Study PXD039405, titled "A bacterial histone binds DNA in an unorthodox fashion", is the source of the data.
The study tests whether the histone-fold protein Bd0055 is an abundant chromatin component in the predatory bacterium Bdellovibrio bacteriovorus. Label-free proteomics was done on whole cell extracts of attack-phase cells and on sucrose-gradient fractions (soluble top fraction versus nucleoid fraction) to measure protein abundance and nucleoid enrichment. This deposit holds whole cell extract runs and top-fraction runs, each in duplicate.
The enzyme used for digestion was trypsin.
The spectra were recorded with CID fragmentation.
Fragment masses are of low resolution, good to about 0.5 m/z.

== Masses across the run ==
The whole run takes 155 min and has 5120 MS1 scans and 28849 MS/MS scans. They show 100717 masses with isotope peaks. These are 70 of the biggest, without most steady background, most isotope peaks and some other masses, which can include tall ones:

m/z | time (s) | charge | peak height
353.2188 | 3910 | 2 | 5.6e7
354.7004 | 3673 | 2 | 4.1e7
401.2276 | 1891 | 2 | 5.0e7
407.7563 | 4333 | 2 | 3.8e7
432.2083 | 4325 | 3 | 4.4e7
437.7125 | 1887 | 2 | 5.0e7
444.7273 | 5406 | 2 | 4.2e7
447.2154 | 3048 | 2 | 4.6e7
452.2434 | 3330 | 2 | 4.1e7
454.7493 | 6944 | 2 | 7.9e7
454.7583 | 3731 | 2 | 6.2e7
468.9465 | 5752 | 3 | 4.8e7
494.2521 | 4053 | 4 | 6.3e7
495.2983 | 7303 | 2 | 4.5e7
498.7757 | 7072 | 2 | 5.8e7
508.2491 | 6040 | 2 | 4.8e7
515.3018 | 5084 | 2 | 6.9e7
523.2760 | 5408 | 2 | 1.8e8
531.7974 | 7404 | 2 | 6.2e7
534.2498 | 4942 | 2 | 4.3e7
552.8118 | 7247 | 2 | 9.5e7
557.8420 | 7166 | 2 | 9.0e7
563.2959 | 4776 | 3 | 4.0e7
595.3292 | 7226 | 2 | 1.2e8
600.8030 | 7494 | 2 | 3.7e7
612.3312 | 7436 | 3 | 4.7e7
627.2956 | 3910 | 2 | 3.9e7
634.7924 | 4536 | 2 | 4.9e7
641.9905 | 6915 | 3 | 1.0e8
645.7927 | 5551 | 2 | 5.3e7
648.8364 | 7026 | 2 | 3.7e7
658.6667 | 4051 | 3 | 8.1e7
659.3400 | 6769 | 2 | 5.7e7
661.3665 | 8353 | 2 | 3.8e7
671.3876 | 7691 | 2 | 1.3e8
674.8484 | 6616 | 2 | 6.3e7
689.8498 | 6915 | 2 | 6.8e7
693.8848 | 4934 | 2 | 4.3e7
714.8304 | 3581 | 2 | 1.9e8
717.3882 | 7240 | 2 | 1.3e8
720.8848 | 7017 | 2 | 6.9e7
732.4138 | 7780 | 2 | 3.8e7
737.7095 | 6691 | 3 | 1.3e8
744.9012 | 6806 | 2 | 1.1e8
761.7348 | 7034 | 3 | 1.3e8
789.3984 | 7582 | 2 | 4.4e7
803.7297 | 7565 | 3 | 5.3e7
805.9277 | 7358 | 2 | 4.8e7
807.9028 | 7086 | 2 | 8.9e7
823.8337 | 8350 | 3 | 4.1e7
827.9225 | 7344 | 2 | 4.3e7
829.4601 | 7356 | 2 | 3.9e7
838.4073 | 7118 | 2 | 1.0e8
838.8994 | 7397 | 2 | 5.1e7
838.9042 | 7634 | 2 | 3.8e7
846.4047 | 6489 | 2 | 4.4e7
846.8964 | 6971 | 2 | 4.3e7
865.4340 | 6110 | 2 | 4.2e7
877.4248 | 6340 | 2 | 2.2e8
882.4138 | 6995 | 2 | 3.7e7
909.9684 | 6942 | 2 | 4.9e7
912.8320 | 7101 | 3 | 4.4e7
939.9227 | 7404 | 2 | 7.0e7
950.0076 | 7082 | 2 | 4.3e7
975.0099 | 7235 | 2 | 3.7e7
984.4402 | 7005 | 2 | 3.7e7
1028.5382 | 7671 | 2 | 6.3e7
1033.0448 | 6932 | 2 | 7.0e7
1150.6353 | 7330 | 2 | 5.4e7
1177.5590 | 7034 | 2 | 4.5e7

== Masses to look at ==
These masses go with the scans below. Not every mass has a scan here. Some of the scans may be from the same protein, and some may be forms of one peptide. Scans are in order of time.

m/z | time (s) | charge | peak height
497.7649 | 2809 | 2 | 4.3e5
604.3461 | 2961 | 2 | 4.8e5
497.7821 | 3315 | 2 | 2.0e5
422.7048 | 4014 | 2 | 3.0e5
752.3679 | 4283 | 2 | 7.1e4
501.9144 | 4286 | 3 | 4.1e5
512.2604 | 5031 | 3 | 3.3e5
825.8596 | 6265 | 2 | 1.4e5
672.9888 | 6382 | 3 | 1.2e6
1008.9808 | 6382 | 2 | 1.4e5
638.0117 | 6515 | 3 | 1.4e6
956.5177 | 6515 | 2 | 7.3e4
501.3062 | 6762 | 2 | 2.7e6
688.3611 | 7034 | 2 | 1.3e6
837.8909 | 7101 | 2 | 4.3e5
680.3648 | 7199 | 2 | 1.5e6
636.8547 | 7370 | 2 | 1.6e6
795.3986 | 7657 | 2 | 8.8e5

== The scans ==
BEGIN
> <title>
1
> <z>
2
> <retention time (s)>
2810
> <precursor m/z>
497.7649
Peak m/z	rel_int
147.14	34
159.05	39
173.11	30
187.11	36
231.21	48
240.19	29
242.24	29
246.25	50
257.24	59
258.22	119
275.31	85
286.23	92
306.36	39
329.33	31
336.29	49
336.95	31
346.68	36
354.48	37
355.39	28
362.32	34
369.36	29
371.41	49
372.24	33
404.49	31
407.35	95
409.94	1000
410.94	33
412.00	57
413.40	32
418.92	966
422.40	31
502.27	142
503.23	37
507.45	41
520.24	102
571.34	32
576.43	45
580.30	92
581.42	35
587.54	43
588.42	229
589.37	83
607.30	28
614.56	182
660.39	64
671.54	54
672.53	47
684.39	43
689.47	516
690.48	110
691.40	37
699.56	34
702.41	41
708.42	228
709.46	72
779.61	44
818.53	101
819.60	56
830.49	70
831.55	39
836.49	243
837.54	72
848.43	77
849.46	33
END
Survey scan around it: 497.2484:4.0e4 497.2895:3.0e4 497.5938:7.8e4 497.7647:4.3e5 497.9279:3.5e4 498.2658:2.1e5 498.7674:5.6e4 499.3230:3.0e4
Proposed sequence: SAM(ox)TISLQK (confidence 99%)
Protein: thymidine phosphorylase (pdp, Q6MGR7)
Fragment matches: 147.14 (y1), 275.31 (y2), 588.42 (y5), 689.47 (y6), 836.49 (y7), 418.92 (y7++), 159.05 (b2), 407.35 (b4), 520.24 (b5), 607.30 (b6), 848.43 (b8), 257.24 (y2-H2O), 258.22 (y2-NH3), 571.34 (y5-NH3), 671.54 (y6-H2O), 818.53 (y7-H2O), 409.94 (y7-H2O++), 502.27 (b5-H2O), 702.41 (b7-H2O), 830.49 (b8-H2O), 503.23 (b5-H2O iso1), 589.37 (y5 iso1), 690.48 (y6 iso1), 819.60 (y7-H2O iso1), 837.54 (y7 iso1), 849.46 (b8 iso1)

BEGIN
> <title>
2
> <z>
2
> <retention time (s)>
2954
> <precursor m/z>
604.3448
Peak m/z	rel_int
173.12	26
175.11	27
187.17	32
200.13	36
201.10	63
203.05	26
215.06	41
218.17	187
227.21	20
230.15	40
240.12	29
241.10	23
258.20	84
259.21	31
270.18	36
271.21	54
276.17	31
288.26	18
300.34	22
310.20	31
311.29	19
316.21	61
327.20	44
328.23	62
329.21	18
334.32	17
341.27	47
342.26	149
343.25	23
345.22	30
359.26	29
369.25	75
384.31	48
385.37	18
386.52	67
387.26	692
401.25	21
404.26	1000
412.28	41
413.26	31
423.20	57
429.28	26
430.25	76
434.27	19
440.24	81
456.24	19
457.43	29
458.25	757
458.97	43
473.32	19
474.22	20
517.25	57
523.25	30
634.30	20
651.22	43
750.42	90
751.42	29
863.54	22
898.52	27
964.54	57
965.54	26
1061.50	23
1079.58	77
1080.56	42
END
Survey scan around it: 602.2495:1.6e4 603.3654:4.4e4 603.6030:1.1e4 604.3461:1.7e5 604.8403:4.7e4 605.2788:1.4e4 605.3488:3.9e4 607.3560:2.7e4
Proposed sequence: KDTIVQNVYK (confidence 90%)
Protein: Uncharacterized protein (Bd2530, Q6MK80)
Fragment matches: 310.20 (y2), 523.25 (y4), 750.42 (y6), 863.54 (y7), 964.54 (y8), 1079.58 (y9), 345.22 (b3), 458.25 (b4), 898.52 (b8), 327.20 (b3-H2O), 328.23 (b3-NH3), 440.24 (b4-H2O), 430.25 (a4), 751.42 (y6 iso1), 965.54 (y8 iso1), 1080.56 (y9 iso1)

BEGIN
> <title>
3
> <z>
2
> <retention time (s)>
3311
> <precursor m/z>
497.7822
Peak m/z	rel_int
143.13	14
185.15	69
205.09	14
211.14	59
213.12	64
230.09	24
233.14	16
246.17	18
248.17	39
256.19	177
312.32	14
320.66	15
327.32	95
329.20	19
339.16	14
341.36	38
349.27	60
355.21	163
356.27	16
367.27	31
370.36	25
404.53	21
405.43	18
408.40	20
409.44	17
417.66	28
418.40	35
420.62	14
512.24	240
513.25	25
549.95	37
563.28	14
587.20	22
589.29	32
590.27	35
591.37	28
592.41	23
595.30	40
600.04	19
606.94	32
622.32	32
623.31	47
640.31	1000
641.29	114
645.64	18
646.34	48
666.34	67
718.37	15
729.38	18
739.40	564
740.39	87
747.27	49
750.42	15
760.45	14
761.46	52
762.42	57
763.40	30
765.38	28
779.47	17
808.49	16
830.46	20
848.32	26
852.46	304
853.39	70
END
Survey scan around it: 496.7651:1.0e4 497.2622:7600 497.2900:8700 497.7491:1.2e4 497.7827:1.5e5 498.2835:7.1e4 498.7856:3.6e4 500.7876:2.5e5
Proposed sequence: AALVQYTTK (confidence 99%)
Protein: Putative pyruvate, phosphate dikinase regulatory protein (Bd1093, Q6MNY2)
Fragment matches: 248.17 (y2), 349.27 (y3), 512.24 (y4), 640.31 (y5), 739.40 (y6), 370.36 (y6++), 852.46 (y7), 256.19 (b3), 355.21 (b4), 646.34 (b6), 747.27 (b7), 848.32 (b8), 230.09 (y2-H2O), 622.32 (y5-H2O), 623.31 (y5-NH3), 327.32 (a4), 356.27 (b4 iso1), 513.25 (y4 iso1), 641.29 (y5 iso1), 740.39 (y6 iso1), 853.39 (y7 iso1)

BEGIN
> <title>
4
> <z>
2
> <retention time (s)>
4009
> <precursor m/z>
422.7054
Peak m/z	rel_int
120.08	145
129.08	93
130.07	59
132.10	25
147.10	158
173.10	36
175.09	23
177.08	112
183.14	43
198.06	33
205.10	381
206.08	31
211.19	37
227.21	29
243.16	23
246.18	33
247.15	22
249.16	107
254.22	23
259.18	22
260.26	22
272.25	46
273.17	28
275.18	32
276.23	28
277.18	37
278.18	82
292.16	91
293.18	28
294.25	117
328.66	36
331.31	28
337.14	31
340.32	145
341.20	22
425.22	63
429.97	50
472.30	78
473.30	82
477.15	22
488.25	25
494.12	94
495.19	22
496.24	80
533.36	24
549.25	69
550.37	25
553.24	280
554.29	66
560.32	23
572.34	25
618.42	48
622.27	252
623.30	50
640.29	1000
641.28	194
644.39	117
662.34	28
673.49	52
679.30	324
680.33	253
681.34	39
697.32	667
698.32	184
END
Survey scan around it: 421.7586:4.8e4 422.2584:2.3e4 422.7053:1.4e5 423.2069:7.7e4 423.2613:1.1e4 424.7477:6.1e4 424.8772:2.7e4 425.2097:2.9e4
Proposed sequence: FGSGAFMK (confidence 99%)
Protein: thymidine phosphorylase (pdp, Q6MGR7)
Fragment matches: 147.10 (y1), 278.18 (y2), 425.22 (y3), 496.24 (y4), 553.24 (y5), 640.29 (y6), 697.32 (y7), 205.10 (b2), 292.16 (b3), 698.32 (b7), 129.08 (y1-H2O), 622.27 (y6-H2O), 340.32 (y7-H2O++), 549.25 (b6-H2O), 177.08 (a2), 550.37 (b6-H2O iso1), 554.29 (y5 iso1), 641.28 (y6 iso1)

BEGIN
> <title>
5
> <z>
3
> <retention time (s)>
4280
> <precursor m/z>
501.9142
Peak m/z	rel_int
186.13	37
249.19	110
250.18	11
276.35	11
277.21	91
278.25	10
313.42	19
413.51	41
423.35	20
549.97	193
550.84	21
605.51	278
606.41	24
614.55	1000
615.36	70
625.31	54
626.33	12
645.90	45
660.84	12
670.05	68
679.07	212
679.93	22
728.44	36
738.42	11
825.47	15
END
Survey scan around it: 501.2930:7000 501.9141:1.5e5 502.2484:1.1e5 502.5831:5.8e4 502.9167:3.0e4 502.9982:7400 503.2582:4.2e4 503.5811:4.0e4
Proposed sequence: FEELC(cam)SIHGGNLK (confidence 90%)
Protein: thymidine phosphorylase (pdp, Q6MGR7)
Fragment matches: 625.31 (y6), 738.42 (y7), 825.47 (y8), 413.51 (y8++), 549.97 (y10++), 614.55 (y11++), 679.07 (y12++), 277.21 (b2), 605.51 (y11-H2O++), 249.19 (a2), 626.33 (y6 iso1)

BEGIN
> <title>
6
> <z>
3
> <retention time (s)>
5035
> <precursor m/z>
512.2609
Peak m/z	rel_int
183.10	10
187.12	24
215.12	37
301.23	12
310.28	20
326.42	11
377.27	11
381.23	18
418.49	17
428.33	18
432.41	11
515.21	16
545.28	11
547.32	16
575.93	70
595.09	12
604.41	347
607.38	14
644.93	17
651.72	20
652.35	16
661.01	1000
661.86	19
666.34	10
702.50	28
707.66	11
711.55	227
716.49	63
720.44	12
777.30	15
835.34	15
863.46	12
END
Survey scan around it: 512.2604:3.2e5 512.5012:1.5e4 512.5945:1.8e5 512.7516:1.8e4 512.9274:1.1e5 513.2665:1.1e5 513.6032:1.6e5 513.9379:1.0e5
Proposed sequence: ITLGGYDYHSPGVR (confidence 99%)
Protein: Uncharacterized protein (Bd2530, Q6MK80)
Fragment matches: 575.93 (y10++), 604.41 (y11++), 661.01 (y12++), 711.55 (y13++), 215.12 (b2), 310.28 (b3-H2O), 187.12 (a2)

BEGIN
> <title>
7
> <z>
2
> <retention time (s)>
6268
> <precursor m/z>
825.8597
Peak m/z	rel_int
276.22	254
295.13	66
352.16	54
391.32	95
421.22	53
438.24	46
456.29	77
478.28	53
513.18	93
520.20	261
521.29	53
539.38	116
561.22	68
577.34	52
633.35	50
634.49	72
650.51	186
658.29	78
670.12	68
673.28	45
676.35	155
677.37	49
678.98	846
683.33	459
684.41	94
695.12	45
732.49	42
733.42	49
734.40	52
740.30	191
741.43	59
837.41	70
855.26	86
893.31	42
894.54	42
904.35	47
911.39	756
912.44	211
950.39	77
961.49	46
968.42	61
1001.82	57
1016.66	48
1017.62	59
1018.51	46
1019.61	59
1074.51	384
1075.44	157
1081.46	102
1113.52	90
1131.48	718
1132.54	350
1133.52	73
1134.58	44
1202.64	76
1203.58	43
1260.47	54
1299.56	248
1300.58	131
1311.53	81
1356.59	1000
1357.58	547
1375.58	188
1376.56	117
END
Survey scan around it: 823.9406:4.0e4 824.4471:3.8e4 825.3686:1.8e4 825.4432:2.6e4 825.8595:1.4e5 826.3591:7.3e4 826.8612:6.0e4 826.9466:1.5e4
Proposed sequence: FM(ox)GPAGYDLYEDTR (confidence 99%)
Protein: thymidine phosphorylase (pdp, Q6MGR7)
Fragment matches: 276.22 (y2), 391.32 (y3), 683.33 (y5), 911.39 (y7), 456.29 (y7++), 1074.51 (y8), 1131.48 (y9), 1202.64 (y10), 1299.56 (y11), 650.51 (y11++), 1356.59 (y12), 678.98 (y12++), 295.13 (b2), 352.16 (b3), 577.34 (b6), 740.30 (b7), 855.26 (b8), 968.42 (b9), 1260.47 (b11), 1375.58 (b12), 893.31 (y7-H2O), 837.41 (b8-H2O), 950.39 (b9-H2O), 421.22 (a4), 520.20 (y4 or b5), 1113.52 (y9-H2O or b10-H2O), 684.41 (y5 iso1), 741.43 (b7 iso1), 912.44 (y7 iso1), 1075.44 (y8 iso1), 1132.54 (y9 iso1), 1203.58 (y10 iso1), 1300.58 (y11 iso1), 1357.58 (y12 iso1), 1376.56 (b12 iso1)

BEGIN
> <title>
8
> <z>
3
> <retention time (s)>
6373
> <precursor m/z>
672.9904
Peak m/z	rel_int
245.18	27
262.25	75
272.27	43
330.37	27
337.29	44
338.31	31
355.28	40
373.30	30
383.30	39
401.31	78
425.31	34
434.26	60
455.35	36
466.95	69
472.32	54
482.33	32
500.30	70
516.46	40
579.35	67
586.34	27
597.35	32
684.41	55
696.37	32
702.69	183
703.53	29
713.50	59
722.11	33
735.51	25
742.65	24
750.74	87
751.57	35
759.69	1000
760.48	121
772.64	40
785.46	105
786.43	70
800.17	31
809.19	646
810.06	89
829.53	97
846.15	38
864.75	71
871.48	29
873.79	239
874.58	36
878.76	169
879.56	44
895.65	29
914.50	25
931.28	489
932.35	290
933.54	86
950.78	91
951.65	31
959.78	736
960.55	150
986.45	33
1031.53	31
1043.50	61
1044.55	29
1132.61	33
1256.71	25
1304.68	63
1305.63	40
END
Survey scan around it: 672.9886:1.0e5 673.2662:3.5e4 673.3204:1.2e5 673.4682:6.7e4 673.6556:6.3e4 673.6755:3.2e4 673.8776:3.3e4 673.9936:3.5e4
Proposed sequence: VGDEVNVGDTVFTLHGDDK (confidence 99%)
Protein: thymidine phosphorylase (pdp, Q6MGR7)
Fragment matches: 262.25 (y2), 434.26 (y4), 684.41 (y6), 785.46 (y7), 1031.53 (y9), 516.46 (y9++), 1132.61 (y10), 1304.68 (y12), 702.69 (y13++), 759.69 (y14++), 809.19 (y15++), 873.79 (y16++), 931.28 (y17++), 959.78 (y18++), 272.27 (b3), 401.31 (b4), 500.30 (b5), 713.50 (b7), 986.45 (b10), 878.76 (b17++), 245.18 (y2-NH3), 914.50 (y8-H2O), 950.78 (y18-H2O++), 383.30 (b4-H2O), 482.33 (b5-H2O), 597.35 (b6-NH3), 696.37 (b7-NH3), 472.32 (a5), 586.34 (a6), 750.74 (y14-H2O++ or y14-NH3++), 1305.63 (y12 iso1)

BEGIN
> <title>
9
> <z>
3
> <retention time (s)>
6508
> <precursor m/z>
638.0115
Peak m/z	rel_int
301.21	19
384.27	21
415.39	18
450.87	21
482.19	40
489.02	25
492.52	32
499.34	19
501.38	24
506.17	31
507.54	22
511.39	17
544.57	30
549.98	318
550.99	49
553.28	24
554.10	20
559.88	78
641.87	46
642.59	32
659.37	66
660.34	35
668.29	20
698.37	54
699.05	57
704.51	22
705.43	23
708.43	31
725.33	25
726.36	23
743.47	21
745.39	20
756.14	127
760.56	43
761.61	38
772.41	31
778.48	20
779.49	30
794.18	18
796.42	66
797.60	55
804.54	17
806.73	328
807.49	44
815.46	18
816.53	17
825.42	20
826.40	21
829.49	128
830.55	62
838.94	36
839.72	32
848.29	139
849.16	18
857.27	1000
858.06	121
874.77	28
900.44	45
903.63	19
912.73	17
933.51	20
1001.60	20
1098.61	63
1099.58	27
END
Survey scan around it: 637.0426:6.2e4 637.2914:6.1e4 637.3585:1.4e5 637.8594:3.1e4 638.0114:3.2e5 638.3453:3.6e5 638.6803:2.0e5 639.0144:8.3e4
Proposed sequence: AQTTDIIAPTAGIEFHVK (confidence 99%)
Protein: thymidine phosphorylase (pdp, Q6MGR7)
Fragment matches: 659.37 (y5), 772.41 (y6), 829.49 (y7), 900.44 (y8), 1001.60 (y9), 501.38 (y9++), 1098.61 (y10), 549.98 (y10++), 641.87 (y12++), 756.14 (y14++), 806.73 (y15++), 857.27 (y16++), 743.47 (b7), 384.27 (b4-H2O), 796.42 (b8-H2O), 848.29 (y16-H2O++ or y16-NH3++), 660.34 (y5 iso1), 830.55 (y7 iso1), 1099.58 (y10 iso1)

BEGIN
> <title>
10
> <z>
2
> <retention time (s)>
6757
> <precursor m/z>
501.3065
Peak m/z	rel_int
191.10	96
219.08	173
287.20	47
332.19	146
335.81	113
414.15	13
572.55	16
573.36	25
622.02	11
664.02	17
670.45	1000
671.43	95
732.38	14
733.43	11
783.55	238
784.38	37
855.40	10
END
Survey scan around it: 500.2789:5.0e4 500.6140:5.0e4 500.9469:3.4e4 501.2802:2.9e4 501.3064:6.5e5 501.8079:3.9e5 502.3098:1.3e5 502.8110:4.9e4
Proposed sequence: AFLPAEIIK (confidence 99%)
Protein: thymidine phosphorylase (pdp, Q6MGR7)
Fragment matches: 573.36 (y5), 287.20 (y5++), 670.45 (y6), 335.81 (y6++), 783.55 (y7), 219.08 (b2), 332.19 (b3), 855.40 (b8), 191.10 (a2), 671.43 (y6 iso1), 784.38 (y7 iso1)

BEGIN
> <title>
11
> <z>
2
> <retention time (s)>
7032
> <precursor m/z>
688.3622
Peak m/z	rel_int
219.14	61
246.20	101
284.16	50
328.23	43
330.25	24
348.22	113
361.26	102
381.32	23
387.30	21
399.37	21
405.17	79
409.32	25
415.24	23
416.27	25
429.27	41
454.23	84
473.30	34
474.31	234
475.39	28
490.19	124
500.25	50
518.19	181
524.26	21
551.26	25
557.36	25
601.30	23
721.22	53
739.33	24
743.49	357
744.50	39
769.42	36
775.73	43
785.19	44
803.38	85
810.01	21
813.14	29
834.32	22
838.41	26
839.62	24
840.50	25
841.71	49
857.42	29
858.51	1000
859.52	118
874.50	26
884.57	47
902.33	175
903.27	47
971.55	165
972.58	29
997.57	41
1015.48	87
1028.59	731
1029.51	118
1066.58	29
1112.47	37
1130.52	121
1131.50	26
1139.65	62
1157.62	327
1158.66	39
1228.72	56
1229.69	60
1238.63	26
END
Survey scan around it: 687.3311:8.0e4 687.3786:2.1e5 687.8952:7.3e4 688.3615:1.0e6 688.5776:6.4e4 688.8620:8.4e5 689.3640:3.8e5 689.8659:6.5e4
Proposed sequence: M(ox)AEGIDGLVLDVK (confidence 99%)
Protein: thymidine phosphorylase (pdp, Q6MGR7)
Fragment matches: 246.20 (y2), 361.26 (y3), 474.31 (y4), 743.49 (y7), 858.51 (y8), 971.55 (y9), 1028.59 (y10), 1157.62 (y11), 1228.72 (y12), 219.14 (b2), 348.22 (b3), 405.17 (b4), 518.19 (b5), 803.38 (b8), 902.33 (b9), 1015.48 (b10), 1130.52 (b11), 1229.69 (b12), 840.50 (y8-H2O), 1139.65 (y11-H2O), 330.25 (b3-H2O), 500.25 (b5-H2O), 884.57 (b9-H2O), 997.57 (b10-H2O), 1112.47 (b11-H2O), 490.19 (a5), 874.50 (a9), 475.39 (y4 iso1), 744.50 (y7 iso1), 859.52 (y8 iso1), 903.27 (b9 iso1), 972.58 (y9 iso1), 1029.51 (y10 iso1), 1131.50 (b11 iso1), 1158.66 (y11 iso1)

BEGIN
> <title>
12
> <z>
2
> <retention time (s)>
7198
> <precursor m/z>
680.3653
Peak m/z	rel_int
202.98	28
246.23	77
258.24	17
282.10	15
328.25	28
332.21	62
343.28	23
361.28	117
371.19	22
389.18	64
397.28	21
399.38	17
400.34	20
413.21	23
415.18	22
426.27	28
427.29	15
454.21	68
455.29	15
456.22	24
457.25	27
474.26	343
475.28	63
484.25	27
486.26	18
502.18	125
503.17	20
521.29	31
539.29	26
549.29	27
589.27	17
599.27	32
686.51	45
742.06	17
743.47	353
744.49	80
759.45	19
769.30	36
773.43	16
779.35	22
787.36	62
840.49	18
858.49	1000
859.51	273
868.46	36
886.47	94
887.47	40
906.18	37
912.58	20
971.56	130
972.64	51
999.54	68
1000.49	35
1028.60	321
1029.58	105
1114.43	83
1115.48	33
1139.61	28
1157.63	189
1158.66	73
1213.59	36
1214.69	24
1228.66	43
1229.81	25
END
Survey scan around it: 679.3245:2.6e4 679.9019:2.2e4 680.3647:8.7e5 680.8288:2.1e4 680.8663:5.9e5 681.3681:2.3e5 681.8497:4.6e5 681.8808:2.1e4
Relative to scan 11, the neutral mass is about 15.99 Da lighter. Recurring here: scan 11's y3, y4, y7, y8, y9, y10, y11 and y12. Moved by the same mass: that scan's b2 to 202.98, b3 to 332.21, b4 to 389.18, b5 to 502.18, b8 to 787.36.
Proposed sequence: MAEGIDGLVLDVK (confidence 99%)
Protein: thymidine phosphorylase (pdp, Q6MGR7)
Fragment matches: 246.23 (y2), 361.28 (y3), 474.26 (y4), 686.51 (y6), 743.47 (y7), 858.49 (y8), 971.56 (y9), 1028.60 (y10), 1157.63 (y11), 1228.66 (y12), 202.98 (b2), 332.21 (b3), 389.18 (b4), 502.18 (b5), 787.36 (b8), 886.47 (b9), 999.54 (b10), 1114.43 (b11), 1213.59 (b12), 343.28 (y3-H2O), 456.22 (y4-H2O), 457.25 (y4-NH3), 840.49 (y8-H2O), 1139.61 (y11-H2O), 371.19 (b4-H2O), 484.25 (b5-H2O), 599.27 (b6-H2O), 769.30 (b8-H2O), 868.46 (b9-H2O), 475.28 (y4 iso1), 503.17 (b5 iso1), 744.49 (y7 iso1), 859.51 (y8 iso1), 887.47 (b9 iso1), 972.64 (y9 iso1), 1000.49 (b10 iso1), 1029.58 (y10 iso1), 1115.48 (b11 iso1), 1158.66 (y11 iso1), 1214.69 (b12 iso1), 1229.81 (y12 iso1)

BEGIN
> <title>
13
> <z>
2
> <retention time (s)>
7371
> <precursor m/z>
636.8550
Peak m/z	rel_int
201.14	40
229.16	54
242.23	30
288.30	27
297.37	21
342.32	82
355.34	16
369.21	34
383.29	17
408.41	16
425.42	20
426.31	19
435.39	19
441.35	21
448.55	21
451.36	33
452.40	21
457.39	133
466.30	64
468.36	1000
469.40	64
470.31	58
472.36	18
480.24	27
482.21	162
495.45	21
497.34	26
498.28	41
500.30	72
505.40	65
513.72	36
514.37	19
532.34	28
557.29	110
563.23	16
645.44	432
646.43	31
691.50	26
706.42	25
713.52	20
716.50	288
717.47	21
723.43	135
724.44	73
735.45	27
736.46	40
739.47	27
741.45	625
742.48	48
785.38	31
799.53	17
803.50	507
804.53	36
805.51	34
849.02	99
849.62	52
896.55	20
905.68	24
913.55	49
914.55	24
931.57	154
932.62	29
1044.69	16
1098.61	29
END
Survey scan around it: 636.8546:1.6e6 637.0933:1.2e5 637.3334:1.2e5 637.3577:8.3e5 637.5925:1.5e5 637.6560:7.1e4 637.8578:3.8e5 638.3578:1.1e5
Proposed sequence: DLLQSALPM(ox)LR (confidence 99%)
Protein: thymidine phosphorylase (pdp, Q6MGR7)
Fragment matches: 288.30 (y2), 435.39 (y3), 532.34 (y4), 645.44 (y5), 716.50 (y6), 803.50 (y7), 931.57 (y8), 466.30 (y8++), 229.16 (b2), 342.32 (b3), 470.31 (b4), 557.29 (b5), 741.45 (b7), 1098.61 (b10), 514.37 (y4-H2O), 913.55 (y8-H2O), 457.39 (y8-H2O++), 723.43 (b7-H2O), 201.14 (a2), 713.52 (a7), 646.43 (y5 iso1), 717.47 (y6 iso1), 742.48 (b7 iso1), 804.53 (y7 iso1), 932.62 (y8 iso1)

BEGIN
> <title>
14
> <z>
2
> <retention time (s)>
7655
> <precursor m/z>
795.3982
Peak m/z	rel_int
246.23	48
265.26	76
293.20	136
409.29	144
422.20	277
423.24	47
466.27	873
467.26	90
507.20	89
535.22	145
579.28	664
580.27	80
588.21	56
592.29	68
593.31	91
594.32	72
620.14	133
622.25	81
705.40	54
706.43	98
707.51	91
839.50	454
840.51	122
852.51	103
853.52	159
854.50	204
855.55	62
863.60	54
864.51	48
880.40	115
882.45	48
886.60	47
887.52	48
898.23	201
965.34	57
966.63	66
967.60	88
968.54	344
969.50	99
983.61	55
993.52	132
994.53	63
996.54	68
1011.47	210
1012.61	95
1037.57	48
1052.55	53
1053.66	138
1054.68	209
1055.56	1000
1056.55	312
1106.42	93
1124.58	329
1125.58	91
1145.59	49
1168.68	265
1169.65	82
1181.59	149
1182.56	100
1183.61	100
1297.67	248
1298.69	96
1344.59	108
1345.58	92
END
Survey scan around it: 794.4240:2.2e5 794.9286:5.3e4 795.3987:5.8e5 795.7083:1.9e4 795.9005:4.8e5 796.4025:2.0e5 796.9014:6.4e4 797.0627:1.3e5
Proposed sequence: YEEISEFILGYAR (confidence 99%)
Protein: thymidine phosphorylase (pdp, Q6MGR7)
Fragment matches: 246.23 (y2), 409.29 (y3), 466.27 (y4), 579.28 (y5), 839.50 (y7), 968.54 (y8), 1055.56 (y9), 1168.68 (y10), 1297.67 (y11), 293.20 (b2), 422.20 (b3), 535.22 (b4), 622.25 (b5), 1011.47 (b8), 1124.58 (b9), 1181.59 (b10), 1344.59 (b11), 1037.57 (y9-H2O), 880.40 (b7-H2O), 993.52 (b8-H2O), 265.26 (a2), 507.20 (a4), 423.24 (b3 iso1), 467.26 (y4 iso1), 580.27 (y5 iso1), 840.51 (y7 iso1), 969.50 (y8 iso1), 994.53 (b8-H2O iso1), 1012.61 (b8 iso1), 1056.55 (y9 iso1), 1125.58 (b9 iso1), 1169.65 (y10 iso1), 1182.56 (b10 iso1), 1298.69 (y11 iso1), 1345.58 (b11 iso1)

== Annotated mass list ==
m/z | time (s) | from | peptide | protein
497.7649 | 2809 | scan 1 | SAM(ox)TISLQK | pdp
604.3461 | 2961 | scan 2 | KDTIVQNVYK | Uncharacterized protein (Q6MK80)
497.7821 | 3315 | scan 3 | AALVQYTTK | Bd1093
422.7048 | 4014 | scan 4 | FGSGAFMK | pdp
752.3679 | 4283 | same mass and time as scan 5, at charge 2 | FEELC(cam)SIHGGNLK | pdp
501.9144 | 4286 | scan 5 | FEELC(cam)SIHGGNLK | pdp
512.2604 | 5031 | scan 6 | ITLGGYDYHSPGVR | Uncharacterized protein (Q6MK80)
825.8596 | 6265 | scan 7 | FM(ox)GPAGYDLYEDTR | pdp
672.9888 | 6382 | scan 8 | VGDEVNVGDTVFTLHGDDK | pdp
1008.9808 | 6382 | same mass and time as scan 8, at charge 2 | VGDEVNVGDTVFTLHGDDK | pdp
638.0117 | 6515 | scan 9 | AQTTDIIAPTAGIEFHVK | pdp
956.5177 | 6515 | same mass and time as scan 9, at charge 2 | AQTTDIIAPTAGIEFHVK | pdp
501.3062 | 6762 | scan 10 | AFLPAEIIK | pdp
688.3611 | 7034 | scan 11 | M(ox)AEGIDGLVLDVK | pdp
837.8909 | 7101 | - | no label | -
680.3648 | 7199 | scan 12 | MAEGIDGLVLDVK | pdp
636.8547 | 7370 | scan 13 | DLLQSALPM(ox)LR | pdp
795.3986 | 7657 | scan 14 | YEEISEFILGYAR | pdp

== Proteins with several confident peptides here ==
- Scans 1, 4, 5, 7, 8, 9, 10, 11, 12, 13 and 14: 10 peptides of thymidine phosphorylase (pdp, Q6MGR7). These scans cover residues 2-10, 20-32, 191-211, 267-280, 320-332 and 371-427 of its 439 residues.
- Scans 2 and 6: 2 peptides of Uncharacterized protein (Bd2530, Q6MK80). These scans cover residues 278-287 and 318-331 of its 470 residues.